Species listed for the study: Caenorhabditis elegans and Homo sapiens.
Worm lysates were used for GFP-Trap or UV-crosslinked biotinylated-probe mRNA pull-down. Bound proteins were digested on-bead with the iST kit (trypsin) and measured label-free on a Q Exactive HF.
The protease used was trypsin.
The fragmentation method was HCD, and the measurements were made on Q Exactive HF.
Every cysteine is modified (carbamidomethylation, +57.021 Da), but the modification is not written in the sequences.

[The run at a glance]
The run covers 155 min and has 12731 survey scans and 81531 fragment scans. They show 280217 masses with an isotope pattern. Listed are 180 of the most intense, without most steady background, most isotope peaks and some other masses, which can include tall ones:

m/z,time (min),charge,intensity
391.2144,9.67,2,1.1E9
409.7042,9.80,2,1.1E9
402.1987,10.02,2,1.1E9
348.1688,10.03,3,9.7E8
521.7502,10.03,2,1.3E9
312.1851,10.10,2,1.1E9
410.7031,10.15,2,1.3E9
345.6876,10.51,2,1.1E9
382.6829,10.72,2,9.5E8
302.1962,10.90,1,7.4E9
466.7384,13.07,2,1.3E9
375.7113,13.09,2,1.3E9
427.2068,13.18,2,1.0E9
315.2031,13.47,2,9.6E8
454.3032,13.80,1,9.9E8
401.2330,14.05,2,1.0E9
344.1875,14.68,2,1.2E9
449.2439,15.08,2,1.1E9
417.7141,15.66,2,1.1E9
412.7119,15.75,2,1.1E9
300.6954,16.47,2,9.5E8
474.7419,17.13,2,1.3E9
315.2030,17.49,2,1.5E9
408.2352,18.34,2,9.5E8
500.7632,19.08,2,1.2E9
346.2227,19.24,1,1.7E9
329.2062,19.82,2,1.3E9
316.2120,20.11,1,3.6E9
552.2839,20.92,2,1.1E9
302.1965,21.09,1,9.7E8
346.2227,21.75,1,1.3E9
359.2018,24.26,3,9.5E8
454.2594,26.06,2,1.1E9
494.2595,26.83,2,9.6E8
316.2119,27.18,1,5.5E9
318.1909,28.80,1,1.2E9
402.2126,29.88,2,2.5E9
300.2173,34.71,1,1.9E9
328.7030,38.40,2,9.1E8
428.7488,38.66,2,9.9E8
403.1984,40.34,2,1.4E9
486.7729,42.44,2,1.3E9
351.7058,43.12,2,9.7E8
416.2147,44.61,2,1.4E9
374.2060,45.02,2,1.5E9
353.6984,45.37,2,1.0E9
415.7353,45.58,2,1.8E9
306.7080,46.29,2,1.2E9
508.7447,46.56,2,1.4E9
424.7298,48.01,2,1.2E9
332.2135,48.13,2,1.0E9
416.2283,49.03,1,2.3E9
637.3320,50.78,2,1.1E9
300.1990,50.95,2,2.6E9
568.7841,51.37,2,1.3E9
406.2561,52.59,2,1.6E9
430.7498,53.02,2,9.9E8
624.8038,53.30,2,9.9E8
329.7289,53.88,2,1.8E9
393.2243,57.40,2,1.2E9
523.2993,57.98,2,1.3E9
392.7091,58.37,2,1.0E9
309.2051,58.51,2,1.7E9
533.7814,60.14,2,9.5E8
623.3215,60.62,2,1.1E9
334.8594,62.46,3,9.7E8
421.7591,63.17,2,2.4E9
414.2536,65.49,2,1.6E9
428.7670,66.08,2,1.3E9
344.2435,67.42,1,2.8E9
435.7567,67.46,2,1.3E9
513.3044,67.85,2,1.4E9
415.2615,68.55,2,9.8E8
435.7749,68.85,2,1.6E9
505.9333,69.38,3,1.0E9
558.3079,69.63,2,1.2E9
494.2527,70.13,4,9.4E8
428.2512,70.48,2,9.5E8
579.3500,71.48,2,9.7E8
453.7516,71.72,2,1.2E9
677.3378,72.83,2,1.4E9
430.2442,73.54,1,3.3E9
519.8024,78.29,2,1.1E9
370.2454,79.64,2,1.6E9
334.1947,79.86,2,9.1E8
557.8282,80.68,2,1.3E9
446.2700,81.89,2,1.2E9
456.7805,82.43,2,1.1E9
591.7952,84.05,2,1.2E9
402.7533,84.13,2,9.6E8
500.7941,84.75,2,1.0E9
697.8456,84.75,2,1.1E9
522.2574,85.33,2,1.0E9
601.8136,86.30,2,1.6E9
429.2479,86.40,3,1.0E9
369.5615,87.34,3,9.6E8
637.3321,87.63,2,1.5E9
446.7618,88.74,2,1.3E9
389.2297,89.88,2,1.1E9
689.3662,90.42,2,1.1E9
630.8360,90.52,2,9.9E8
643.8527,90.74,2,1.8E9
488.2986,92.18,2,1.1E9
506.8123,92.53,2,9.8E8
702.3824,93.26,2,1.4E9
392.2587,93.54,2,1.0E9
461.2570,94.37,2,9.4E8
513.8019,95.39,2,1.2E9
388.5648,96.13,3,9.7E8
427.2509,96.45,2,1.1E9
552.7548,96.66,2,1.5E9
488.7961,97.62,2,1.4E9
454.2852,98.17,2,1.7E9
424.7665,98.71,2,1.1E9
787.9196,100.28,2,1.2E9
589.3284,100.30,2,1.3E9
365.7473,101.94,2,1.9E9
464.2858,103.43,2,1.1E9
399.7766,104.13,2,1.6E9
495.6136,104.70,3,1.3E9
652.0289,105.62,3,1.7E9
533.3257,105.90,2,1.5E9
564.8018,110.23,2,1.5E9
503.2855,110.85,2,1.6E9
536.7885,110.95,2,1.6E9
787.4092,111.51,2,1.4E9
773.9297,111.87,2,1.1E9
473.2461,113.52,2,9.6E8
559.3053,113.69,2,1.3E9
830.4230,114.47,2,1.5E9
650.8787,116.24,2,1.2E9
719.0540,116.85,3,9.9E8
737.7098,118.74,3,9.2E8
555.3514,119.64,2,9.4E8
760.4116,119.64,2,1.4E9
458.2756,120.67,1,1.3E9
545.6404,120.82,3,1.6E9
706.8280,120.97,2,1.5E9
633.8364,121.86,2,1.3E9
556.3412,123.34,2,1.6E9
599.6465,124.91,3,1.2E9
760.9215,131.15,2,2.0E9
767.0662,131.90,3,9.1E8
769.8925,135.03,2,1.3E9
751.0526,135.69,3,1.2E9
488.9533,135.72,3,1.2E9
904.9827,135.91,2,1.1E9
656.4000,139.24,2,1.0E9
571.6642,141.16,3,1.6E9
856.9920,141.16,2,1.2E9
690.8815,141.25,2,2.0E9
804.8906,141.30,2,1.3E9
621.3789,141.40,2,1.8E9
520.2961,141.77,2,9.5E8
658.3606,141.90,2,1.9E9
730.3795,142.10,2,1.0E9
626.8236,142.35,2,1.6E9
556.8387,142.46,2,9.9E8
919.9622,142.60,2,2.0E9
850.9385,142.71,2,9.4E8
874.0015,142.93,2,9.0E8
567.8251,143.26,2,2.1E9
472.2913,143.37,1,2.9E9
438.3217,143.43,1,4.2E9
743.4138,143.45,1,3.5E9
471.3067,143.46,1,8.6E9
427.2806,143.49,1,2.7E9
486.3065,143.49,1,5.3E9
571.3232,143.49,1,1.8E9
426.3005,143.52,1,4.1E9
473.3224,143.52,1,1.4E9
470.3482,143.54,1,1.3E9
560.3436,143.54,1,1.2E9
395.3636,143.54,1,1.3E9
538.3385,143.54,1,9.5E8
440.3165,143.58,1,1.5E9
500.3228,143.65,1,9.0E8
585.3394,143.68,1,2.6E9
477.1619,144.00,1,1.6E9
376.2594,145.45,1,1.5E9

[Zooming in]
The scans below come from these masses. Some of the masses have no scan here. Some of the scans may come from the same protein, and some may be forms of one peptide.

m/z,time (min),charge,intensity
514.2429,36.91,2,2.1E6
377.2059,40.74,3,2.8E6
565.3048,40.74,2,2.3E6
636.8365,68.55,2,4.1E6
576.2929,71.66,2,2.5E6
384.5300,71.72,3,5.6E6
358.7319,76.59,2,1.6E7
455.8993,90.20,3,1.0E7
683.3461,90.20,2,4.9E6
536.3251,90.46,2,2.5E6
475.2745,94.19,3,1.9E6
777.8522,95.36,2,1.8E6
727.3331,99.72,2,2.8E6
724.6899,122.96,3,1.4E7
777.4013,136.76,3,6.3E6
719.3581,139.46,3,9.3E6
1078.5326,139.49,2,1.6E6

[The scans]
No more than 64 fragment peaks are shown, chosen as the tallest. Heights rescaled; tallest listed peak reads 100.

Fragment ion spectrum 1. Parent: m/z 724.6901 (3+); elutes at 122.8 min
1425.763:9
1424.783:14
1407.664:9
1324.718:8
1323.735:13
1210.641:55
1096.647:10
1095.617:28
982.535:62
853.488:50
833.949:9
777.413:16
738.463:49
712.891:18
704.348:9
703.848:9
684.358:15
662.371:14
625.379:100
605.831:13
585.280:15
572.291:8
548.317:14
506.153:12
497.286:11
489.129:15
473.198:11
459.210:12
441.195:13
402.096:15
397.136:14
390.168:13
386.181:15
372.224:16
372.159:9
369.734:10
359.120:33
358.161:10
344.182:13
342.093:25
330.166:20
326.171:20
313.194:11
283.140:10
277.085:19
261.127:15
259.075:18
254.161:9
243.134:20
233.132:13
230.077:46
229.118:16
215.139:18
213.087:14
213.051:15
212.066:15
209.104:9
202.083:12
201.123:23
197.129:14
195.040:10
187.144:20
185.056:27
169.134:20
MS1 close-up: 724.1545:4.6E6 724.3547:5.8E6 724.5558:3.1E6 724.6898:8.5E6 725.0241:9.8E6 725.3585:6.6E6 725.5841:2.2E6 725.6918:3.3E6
Sequence: DNEM[Oxidation]LETIDIEDLPRPQK
Match confidence: 99%
Protein: Cytochrome c oxidase assembly factor 3 (coa-3, Q20033)
What each peak is: 187.144 internal TI-28, 197.129 internal TI-18, 201.123 internal ID-28, 202.083 a2, 212.066 b2-18, 213.051 b2-17, 215.139 internal TI, 229.118 internal ID, 230.077 b2, 233.132 internal M[Oxidation]L-28, 243.134 internal LE, 254.161 internal PR, 259.075 internal EM[Oxidation]-18, 261.127 internal M[Oxidation]L, 277.085 internal EM[Oxidation], 313.194 y5^2, 326.171 internal DLP, 330.166 internal TID, 342.093 b3-17, 344.182 internal LET, 358.161 internal DIE, 359.120 b3, 369.734 y6^2, 372.159 internal EM[Oxidation]L-18, 372.224 y3, 390.168 internal EM[Oxidation]L, 459.210 internal ETID, 489.129 b4-17, 506.153 b4, 548.317 y9^2, 605.831 y10^2, 625.379 y5, 662.371 y11^2, 712.891 y12^2, 738.463 y6, 777.413 y13^2, 833.949 y14^2, 853.488 y7, 982.535 y8, 1095.617 y9, 1210.641 y10, 1323.735 y11, 1424.783 y12

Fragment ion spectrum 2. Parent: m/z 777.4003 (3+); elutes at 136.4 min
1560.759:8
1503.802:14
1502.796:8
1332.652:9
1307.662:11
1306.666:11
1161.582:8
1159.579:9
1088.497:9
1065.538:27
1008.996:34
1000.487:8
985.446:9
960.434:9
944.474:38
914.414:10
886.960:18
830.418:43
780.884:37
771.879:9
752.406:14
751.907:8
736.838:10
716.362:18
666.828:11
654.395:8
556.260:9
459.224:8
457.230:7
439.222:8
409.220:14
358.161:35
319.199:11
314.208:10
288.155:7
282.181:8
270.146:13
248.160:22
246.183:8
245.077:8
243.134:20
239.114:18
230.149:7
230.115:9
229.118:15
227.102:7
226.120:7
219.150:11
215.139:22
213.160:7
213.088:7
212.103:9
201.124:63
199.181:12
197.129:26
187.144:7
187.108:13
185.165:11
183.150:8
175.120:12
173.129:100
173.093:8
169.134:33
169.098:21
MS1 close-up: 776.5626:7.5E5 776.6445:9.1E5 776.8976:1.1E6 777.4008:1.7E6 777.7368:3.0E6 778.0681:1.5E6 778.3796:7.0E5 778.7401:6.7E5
Sequence: SILEDLVEVEQQRGNETAATK
Match confidence: 99%
Protein: Signal recognition particle subunit SRP72 (srpa-72, P91240)
What each peak is: 173.093 internal TA, 173.129 a2, 185.165 internal LV-28, 187.108 y4-17^2, 201.124 b2, 213.160 internal LV, 215.139 internal LE-28, 229.118 internal DL, 230.149 y2-18, 243.134 internal LE, 245.077 internal ED, 248.160 y2, 314.208 b3, 319.199 y3, 358.161 internal LED, 457.230 internal EDLV, 666.828 y12^2, 716.362 y13^2, 771.879 y14-18^2, 780.884 y14^2, 830.418 y15^2, 886.960 y16^2, 944.474 y17^2, 1000.487 y18-17^2, 1008.996 y18^2, 1065.538 y19^2, 1332.652 y12, 1560.759 y14

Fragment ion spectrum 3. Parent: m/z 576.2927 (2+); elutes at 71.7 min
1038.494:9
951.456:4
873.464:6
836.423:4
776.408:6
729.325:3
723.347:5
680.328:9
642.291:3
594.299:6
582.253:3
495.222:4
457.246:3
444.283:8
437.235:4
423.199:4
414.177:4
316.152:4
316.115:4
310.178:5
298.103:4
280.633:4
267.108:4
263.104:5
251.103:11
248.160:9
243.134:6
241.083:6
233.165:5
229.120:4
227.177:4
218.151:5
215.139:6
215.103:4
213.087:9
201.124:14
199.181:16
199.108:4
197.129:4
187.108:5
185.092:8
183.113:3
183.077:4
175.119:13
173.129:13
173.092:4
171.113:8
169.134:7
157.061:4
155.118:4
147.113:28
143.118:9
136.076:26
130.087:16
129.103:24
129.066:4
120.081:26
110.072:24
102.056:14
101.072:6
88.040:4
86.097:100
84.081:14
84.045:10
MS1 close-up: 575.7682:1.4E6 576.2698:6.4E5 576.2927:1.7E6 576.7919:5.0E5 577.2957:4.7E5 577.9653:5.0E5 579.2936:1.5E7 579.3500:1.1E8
Sequence: LSDIEHFYK
Match confidence: 99%
Protein: Protein SDA1 homolog (pro-3, Q9NEU2)
What each peak is: 84.045 immonium E-18, 84.081 immonium K-17, 86.097 immonium L/I, 88.040 immonium D, 102.056 immonium E, 110.072 immonium H, 120.081 immonium F, 129.103 y1-18, 130.087 y1-17, 136.076 immonium Y, 147.113 y1, 173.129 a2, 183.113 b2-18, 201.124 b2, 215.139 internal IE-28, 229.120 internal DI, 243.134 internal IE, 267.108 internal EH, 310.178 y2, 316.152 b3, 414.177 internal EHF, 457.246 y3, 495.222 internal DIEH, 594.299 y4, 723.347 y5, 836.423 y6, 951.456 y7, 1038.494 y8

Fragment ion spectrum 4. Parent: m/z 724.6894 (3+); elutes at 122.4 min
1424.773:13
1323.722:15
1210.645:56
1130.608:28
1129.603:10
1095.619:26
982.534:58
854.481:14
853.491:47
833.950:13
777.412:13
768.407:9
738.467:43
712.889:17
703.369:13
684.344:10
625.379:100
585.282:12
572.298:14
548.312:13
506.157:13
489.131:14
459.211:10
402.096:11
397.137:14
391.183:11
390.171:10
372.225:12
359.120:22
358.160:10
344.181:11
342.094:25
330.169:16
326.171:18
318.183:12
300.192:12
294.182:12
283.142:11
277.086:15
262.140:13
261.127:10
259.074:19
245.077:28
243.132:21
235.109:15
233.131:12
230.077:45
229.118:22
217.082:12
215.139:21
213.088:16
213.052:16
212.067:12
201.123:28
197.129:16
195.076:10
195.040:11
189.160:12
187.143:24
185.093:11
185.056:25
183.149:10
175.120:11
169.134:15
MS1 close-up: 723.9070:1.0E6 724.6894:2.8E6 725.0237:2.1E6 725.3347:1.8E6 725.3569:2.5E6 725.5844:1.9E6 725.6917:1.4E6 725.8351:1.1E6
Same precursor as scan 1 and at about the same time. Shared peaks include that scan's y9, y9^2, y10, y11, y12, y12^2, y13^2 and y14^2.
Sequence: DNEM[Oxidation]LETIDIEDLPRPQK
Match confidence: 99%
Protein: Cytochrome c oxidase assembly factor 3 (coa-3, Q20033)
What each peak is: 187.143 internal TI-28, 197.129 internal TI-18, 201.123 internal ID-28, 212.067 b2-18, 213.052 b2-17, 215.139 internal TI, 217.082 internal ED-28, 229.118 internal ID, 230.077 b2, 233.131 internal M[Oxidation]L-28, 243.132 internal LE, 245.077 internal ED, 259.074 internal EM[Oxidation]-18, 261.127 internal M[Oxidation]L, 277.086 internal EM[Oxidation], 326.171 internal DLP, 330.169 internal TID, 342.094 b3-17, 344.181 internal LET, 358.160 internal DIE, 359.120 b3, 372.225 y3, 390.171 internal EM[Oxidation]L, 459.211 internal ETID, 489.131 b4-17, 506.157 b4, 548.312 y9^2, 625.379 y5, 712.889 y12^2, 738.467 y6, 768.407 y13-18^2, 777.412 y13^2, 833.950 y14^2, 853.491 y7, 982.534 y8, 1095.619 y9, 1210.645 y10, 1323.722 y11, 1424.773 y12

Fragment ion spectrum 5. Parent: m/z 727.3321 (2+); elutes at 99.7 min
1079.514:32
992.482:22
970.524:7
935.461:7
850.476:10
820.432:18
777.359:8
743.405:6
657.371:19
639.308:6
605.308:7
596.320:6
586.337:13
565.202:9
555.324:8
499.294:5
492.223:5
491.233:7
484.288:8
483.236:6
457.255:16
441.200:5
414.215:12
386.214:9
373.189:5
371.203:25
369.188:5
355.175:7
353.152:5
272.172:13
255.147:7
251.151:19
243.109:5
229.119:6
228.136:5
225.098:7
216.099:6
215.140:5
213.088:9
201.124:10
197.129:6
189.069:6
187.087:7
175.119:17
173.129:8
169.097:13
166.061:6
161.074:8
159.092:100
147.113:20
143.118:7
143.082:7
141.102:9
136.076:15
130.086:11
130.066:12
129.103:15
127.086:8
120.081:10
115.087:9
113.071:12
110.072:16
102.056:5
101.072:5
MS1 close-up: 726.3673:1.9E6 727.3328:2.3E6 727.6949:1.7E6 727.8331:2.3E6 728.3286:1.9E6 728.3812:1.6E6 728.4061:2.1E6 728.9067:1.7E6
Sequence: GMWSGDYASINPR
Match confidence: 99%
Protein: Ubiquitin carboxyl-terminal hydrolase (usp-4, V6CJY2)
What each peak is: 136.076 immonium Y, 159.092 immonium W, 161.074 a2, 173.129 internal SI-28, 175.119 y1, 189.069 b2, 201.124 internal SI, 228.136 internal IN, 255.147 y2-17, 272.172 y2, 369.188 y3-17, 386.214 y3, 586.337 y5, 657.371 y6, 820.432 y7, 935.461 y8, 992.482 y9, 1079.514 y10

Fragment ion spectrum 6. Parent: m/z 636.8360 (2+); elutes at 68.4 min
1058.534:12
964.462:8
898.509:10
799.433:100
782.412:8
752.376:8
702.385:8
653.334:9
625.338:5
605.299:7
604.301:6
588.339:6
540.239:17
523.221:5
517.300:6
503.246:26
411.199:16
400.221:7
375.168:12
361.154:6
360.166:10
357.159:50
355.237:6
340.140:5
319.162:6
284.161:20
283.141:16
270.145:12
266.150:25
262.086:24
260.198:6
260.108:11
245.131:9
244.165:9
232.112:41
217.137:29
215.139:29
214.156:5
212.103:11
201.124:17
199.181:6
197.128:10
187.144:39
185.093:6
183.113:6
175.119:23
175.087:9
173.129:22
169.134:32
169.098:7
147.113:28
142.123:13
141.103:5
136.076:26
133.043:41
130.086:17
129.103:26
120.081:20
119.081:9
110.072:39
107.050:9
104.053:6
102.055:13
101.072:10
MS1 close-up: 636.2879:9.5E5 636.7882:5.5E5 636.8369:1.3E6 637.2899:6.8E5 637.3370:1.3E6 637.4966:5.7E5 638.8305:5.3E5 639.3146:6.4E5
Sequence: ITCVPNAQELK
Match confidence: 99%
Protein: Nucleolar GTP-binding protein 1 (nog-1, O44411)
What each peak is: 101.072 immonium Q, 102.055 immonium E, 129.103 y1-18, 130.086 y1-17, 133.043 immonium C(cam), 147.113 y1, 187.144 a2, 197.128 b2-18, 215.139 b2, 260.198 y2, 283.141 internal PNA, 357.159 b3-18, 361.154 internal TCV, 375.168 b3, 400.221 y7^2, 411.199 internal PNAQ, 517.300 y4, 540.239 internal PNAQE, 588.339 y5, 702.385 y6, 782.412 y7-17, 799.433 y7, 898.509 y8, 1058.534 y9

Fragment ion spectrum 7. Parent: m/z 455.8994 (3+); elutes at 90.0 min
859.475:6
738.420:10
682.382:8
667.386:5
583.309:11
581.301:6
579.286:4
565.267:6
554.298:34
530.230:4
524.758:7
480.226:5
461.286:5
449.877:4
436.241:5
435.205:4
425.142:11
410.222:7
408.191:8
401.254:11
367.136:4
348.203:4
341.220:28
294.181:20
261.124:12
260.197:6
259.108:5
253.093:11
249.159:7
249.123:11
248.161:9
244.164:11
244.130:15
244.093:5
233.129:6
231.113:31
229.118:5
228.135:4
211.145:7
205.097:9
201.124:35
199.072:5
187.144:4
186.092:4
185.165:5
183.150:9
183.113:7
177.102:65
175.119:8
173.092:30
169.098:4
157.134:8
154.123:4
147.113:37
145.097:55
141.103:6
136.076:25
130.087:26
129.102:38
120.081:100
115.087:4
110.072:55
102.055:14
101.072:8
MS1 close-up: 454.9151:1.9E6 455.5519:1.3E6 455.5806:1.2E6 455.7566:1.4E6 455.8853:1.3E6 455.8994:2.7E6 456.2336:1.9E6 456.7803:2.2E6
Sequence: GFLNDHVFSTTK
Match confidence: 99%
Protein: Ubiquitin carboxyl-terminal hydrolase (usp-4, V6CJY2)
What each peak is: 110.072 immonium H, 120.081 immonium F, 129.102 y1-18, 130.087 y1-17, 147.113 y1, 177.102 a2, 205.097 b2, 248.161 y2, 367.136 internal NDH, 410.222 y7^2, 436.241 y4, 524.758 y9^2, 530.230 b5-17, 581.301 y10^2, 583.309 y5, 682.382 y6

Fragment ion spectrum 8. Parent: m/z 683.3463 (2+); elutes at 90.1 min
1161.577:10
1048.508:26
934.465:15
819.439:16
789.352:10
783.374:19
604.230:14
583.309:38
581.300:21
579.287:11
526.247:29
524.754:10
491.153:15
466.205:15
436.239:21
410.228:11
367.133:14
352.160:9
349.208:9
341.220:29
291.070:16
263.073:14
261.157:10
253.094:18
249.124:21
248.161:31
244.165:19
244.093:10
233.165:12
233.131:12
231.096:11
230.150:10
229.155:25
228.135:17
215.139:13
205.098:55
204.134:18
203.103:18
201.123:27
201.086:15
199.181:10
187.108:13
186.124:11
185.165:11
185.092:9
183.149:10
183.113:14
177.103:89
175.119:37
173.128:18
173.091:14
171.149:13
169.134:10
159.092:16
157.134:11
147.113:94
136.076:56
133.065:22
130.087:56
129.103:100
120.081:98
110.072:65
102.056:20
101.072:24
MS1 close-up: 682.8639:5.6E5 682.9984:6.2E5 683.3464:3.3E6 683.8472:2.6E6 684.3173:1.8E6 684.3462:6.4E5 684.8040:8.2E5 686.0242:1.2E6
Same neutral mass as scan 7, at another charge and at about the same time. Recurring here: scan 7's b2, y1, y2, y4, y5, y9^2 and y10^2.
Sequence: GFLNDHVFSTTK
Match confidence: 99%
Protein: Ubiquitin carboxyl-terminal hydrolase (usp-4, V6CJY2)
What each peak is: 110.072 immonium H, 120.081 immonium F, 129.103 y1-18, 130.087 y1-17, 147.113 y1, 177.103 a2, 185.092 internal TT-18, 203.103 internal TT, 205.098 b2, 228.135 internal LN, 230.150 y2-18, 248.161 y2, 253.094 internal DH, 349.208 y3, 352.160 internal DHV, 436.239 y4, 466.205 internal NDHV, 524.754 y9^2, 581.300 y10^2, 583.309 y5, 783.374 b7, 819.439 y7, 934.465 y8, 1048.508 y9

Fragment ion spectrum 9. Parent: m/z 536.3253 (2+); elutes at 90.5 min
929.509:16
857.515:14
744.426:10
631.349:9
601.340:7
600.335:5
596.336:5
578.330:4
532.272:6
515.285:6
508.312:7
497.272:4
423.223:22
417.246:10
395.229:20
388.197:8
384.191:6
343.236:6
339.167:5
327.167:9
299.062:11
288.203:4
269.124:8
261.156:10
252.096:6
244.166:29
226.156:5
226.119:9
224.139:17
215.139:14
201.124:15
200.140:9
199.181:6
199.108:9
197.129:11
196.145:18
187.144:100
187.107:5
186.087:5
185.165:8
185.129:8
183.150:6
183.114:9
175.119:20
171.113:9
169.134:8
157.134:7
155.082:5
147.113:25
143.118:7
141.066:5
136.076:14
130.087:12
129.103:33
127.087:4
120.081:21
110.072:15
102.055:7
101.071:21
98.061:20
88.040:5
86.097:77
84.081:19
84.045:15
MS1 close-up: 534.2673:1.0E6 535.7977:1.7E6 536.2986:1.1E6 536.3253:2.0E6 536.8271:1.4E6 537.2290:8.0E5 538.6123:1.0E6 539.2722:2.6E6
Sequence: TISSGLGIVPK
Match confidence: 90%
Protein: phosphoenolpyruvate carboxykinase (GTP) (pck-3, Q9TYQ8)
What each peak is: 84.081 immonium K-17, 86.097 immonium L/I, 129.103 y1-18, 130.087 y1-17, 147.113 y1, 187.144 a2, 197.129 b2-18, 215.139 b2, 226.156 y2-18, 244.166 y2, 343.236 y3, 857.515 y9

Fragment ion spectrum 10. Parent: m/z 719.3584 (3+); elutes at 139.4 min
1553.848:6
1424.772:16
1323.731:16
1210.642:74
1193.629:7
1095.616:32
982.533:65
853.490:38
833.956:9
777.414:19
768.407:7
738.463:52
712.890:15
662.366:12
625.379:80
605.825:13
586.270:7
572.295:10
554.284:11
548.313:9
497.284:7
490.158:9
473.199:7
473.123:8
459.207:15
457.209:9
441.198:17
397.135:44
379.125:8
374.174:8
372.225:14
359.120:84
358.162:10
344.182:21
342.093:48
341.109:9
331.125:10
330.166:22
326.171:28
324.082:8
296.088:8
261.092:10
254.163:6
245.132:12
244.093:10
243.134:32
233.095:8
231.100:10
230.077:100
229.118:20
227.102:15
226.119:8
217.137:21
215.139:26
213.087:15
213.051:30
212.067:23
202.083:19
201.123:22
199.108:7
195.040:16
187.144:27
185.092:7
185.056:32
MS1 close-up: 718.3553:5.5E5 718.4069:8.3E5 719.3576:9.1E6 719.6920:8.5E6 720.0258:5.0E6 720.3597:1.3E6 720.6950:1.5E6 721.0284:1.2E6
Against scan 4, the neutral mass is about 15.99 Da lighter. Recurring here: scan 4's y9, y9^2, y10, y11, y12, y12^2, y13^2 and y14^2. Moved by the same mass: scan 4's b4 to 490.158.
Sequence: DNEMLETIDIEDLPRPQK
Match confidence: 99%
Protein: Cytochrome c oxidase assembly factor 3 (coa-3, Q20033)
What each peak is: 187.144 internal TI-28, 201.123 internal ID-28, 202.083 a2, 212.067 b2-18, 213.051 b2-17, 213.087 internal ET-18, 215.139 internal TI, 217.137 internal ML-28, 226.119 internal PQ, 229.118 internal ID, 230.077 b2, 231.100 internal ET, 233.095 internal EM-28, 243.134 internal LE, 244.093 internal NE, 245.132 internal ML, 254.163 internal PR, 261.092 internal EM, 326.171 internal DLP, 330.166 internal TID, 331.125 a3, 341.109 b3-18, 342.093 b3-17, 344.182 internal LET, 358.162 internal DIE, 359.120 b3, 372.225 y3, 374.174 internal EML, 459.207 internal ETID, 490.158 b4, 548.313 y9^2, 605.825 y10^2, 625.379 y5, 662.366 y11^2, 712.890 y12^2, 738.463 y6, 768.407 y13-18^2, 777.414 y13^2, 833.956 y14^2, 853.490 y7, 982.533 y8, 1095.616 y9, 1210.642 y10, 1323.731 y11, 1424.772 y12

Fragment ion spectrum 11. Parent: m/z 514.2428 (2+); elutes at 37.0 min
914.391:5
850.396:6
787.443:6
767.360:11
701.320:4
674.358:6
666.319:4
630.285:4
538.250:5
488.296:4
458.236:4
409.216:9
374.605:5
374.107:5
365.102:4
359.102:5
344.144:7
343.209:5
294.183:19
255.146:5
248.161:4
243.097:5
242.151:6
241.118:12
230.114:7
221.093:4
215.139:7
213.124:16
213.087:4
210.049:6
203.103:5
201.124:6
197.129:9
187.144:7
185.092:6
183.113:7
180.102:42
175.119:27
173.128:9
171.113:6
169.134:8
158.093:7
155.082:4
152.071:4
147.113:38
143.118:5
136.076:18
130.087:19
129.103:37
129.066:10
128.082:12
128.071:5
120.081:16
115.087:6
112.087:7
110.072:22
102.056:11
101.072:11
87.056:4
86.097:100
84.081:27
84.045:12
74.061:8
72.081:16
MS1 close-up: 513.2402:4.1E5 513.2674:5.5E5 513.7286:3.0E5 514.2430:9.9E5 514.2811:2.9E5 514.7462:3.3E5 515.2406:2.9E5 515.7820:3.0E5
Sequence: IM[Oxidation]TQEDFK
Match confidence: 99%
Protein: Protein SDA1 homolog (pro-3, Q9NEU2)
What each peak is: 74.061 immonium T, 84.045 immonium E-18, 84.081 immonium K-17, 86.097 immonium L/I, 101.072 immonium Q, 102.056 immonium E, 120.081 immonium F, 129.103 y1-18, 130.087 y1-17, 147.113 y1, 197.129 b2-64, 294.183 y2, 409.216 y3, 538.250 y4, 666.319 y5, 767.360 y6, 850.396 y7-64, 914.391 y7

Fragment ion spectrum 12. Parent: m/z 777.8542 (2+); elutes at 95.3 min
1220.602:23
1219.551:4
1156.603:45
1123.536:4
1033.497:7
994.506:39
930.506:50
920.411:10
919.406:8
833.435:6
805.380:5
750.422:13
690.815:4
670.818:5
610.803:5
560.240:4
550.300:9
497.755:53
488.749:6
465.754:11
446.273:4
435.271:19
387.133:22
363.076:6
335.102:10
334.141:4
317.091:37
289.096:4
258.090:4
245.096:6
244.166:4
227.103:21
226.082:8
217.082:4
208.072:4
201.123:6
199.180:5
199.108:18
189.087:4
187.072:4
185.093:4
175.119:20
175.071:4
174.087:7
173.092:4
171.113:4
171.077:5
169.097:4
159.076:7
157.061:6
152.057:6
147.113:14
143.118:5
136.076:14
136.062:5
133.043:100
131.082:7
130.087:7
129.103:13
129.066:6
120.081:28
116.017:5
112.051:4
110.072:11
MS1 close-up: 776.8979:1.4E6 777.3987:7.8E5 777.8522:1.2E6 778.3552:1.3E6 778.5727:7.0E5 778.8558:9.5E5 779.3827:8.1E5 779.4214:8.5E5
Sequence: SSCPEPM[Oxidation]TVDFIR
Match confidence: 99%
Protein: Hypoxanthine phosphoribosyltransferase (hprt-1, Q9NF11)
What each peak is: 120.081 immonium F, 133.043 immonium C(cam), 157.061 b2-18, 175.071 b2, 175.119 y1, 317.091 b3-18, 335.102 b3, 387.133 internal CPE, 435.271 y3, 465.754 y8-64^2, 488.749 y8-18^2, 497.755 y8^2, 550.300 y4, 560.240 internal PM[Oxidation]TVD, 610.803 y10^2, 690.815 y11^2, 750.422 y6, 930.506 y8-64, 994.506 y8, 1123.536 y9, 1156.603 y10-64, 1220.602 y10

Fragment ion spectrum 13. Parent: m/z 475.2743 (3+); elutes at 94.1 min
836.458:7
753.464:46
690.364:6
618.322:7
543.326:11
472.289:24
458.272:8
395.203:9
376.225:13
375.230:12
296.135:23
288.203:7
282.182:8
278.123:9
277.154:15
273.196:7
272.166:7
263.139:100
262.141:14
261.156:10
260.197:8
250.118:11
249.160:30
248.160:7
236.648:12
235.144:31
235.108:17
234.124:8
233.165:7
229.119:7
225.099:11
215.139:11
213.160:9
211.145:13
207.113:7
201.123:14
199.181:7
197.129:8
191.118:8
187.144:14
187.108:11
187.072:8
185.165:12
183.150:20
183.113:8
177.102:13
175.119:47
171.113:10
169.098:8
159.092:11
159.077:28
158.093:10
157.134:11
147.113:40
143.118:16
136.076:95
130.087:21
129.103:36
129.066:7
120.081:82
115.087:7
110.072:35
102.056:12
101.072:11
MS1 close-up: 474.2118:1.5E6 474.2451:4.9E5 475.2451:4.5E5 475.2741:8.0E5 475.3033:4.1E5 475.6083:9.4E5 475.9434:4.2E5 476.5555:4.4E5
Sequence: LYASHVPLAPLSR
Match confidence: 99%
Protein: Ubiquinone biosynthesis protein coq-4, mitochondrial (coq-4, P91428)
What each peak is: 110.072 immonium H, 136.076 immonium Y, 158.093 y1-17, 175.119 y1, 236.648 y4^2, 249.160 a2, 272.166 y5^2, 277.154 b2, 278.123 internal ASH-18, 282.182 internal PLA, 296.135 internal ASH, 395.203 internal ASHV, 472.289 y4, 543.326 y5, 753.464 y7

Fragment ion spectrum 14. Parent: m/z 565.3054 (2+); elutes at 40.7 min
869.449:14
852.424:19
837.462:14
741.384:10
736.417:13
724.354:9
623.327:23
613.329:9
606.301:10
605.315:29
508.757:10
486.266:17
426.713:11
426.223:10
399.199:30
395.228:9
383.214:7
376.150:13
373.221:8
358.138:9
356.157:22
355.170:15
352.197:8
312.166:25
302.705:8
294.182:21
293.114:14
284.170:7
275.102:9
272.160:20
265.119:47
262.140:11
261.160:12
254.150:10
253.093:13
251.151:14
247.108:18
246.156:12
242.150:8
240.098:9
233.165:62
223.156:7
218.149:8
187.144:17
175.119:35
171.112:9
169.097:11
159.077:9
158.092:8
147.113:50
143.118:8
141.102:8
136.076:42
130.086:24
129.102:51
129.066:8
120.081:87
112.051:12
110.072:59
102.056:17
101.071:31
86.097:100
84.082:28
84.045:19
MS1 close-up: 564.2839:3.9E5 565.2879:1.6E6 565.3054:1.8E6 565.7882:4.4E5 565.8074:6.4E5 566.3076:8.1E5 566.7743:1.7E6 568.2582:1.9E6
Sequence: FLQQTLHDK
Match confidence: 99%
Protein: Nucleolar GTP-binding protein 1 (nog-1, O44411)
What each peak is: 84.045 immonium Q-17, 84.082 immonium K-17, 86.097 immonium L/I, 101.071 immonium Q, 110.072 immonium H, 120.081 immonium F, 129.102 y1-18, 130.086 y1-17, 147.113 y1, 223.156 internal LH-28, 233.165 a2, 242.150 internal LQ, 251.151 internal LH, 253.093 internal HD, 261.160 b2, 262.140 y2, 352.197 internal TLH, 399.199 y3, 426.223 b7-17^2, 426.713 y7-17^2, 613.329 y5, 741.384 y6, 852.424 y7-17, 869.449 y7

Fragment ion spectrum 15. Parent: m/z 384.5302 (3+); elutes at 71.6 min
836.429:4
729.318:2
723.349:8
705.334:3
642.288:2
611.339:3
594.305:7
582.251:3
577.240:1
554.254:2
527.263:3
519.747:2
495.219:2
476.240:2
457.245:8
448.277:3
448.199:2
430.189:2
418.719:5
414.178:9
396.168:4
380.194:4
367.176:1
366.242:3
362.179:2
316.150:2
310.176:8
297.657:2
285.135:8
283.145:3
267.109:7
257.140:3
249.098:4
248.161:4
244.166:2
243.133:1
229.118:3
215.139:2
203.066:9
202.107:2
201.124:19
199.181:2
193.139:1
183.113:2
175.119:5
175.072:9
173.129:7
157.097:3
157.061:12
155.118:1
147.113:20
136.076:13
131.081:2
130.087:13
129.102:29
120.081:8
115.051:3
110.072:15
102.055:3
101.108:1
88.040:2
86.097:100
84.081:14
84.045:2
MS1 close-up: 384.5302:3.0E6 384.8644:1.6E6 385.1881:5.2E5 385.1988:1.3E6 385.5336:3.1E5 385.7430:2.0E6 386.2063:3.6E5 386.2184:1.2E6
The same neutral mass as scan 3, at another charge and at about the same time. Recurring here: that scan's b2, b3, y1, y2, y3, y4, y5 and y6.
Sequence: LSDIEHFYK
Match confidence: 99%
Protein: Protein SDA1 homolog (pro-3, Q9NEU2)
What each peak is: 84.045 immonium E-18, 84.081 immonium K-17, 86.097 immonium L/I, 88.040 immonium D, 101.108 immonium K, 102.055 immonium E, 110.072 immonium H, 120.081 immonium F, 129.102 y1-18, 130.087 y1-17, 136.076 immonium Y, 147.113 y1, 173.129 a2, 175.072 internal SD-28, 183.113 b2-18, 201.124 b2, 203.066 internal SD, 215.139 internal IE-28, 229.118 internal DI, 243.133 internal IE, 249.098 internal EH-18, 257.140 internal HF-28, 267.109 internal EH, 285.135 internal HF, 297.657 y4^2, 310.176 y2, 316.150 b3, 362.179 y5^2, 380.194 internal IEH, 396.168 internal EHF-18, 414.178 internal EHF, 418.719 y6^2, 448.199 internal HFY, 457.245 y3, 495.219 internal DIEH, 519.747 y8^2, 527.263 internal IEHF, 577.240 internal EHFY, 594.305 y4, 705.334 y5-18, 723.349 y5, 836.429 y6

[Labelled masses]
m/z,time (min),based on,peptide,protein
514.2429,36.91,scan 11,IM[Oxidation]TQEDFK,pro-3
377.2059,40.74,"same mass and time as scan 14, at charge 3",FLQQTLHDK,nog-1
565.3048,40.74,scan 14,FLQQTLHDK,nog-1
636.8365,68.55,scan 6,ITCVPNAQELK,nog-1
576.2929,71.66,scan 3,LSDIEHFYK,pro-3
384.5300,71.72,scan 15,LSDIEHFYK,pro-3
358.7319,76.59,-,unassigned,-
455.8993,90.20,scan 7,GFLNDHVFSTTK,usp-4
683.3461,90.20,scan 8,GFLNDHVFSTTK,usp-4
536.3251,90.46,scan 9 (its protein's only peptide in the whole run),TISSGLGIVPK,pck-3 (rests on one peptide)
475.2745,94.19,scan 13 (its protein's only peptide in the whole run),LYASHVPLAPLSR,coq-4 (rests on one peptide)
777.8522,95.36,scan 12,SSCPEPM[Oxidation]TVDFIR,hprt-1
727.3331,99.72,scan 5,GMWSGDYASINPR,usp-4
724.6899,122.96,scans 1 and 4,DNEM[Oxidation]LETIDIEDLPRPQK,coa-3
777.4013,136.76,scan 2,SILEDLVEVEQQRGNETAATK,srpa-72
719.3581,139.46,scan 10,DNEMLETIDIEDLPRPQK,coa-3
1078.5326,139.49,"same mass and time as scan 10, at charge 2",DNEMLETIDIEDLPRPQK,coa-3

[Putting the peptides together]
- Scans 3, 11 and 15: 2 peptides of Protein SDA1 homolog (pro-3, Q9NEU2). These scans cover residues 651-658 and 710-718 of its 801 residues.
- Scans 5, 7 and 8: 2 peptides of Ubiquitin carboxyl-terminal hydrolase (usp-4, V6CJY2). These scans cover residues 414-426 and 662-673 of its 980 residues.
- Scans 6 and 14: 2 peptides of Nucleolar GTP-binding protein 1 (nog-1, O44411). These scans cover residues 10-20 and 54-62 of its 681 residues.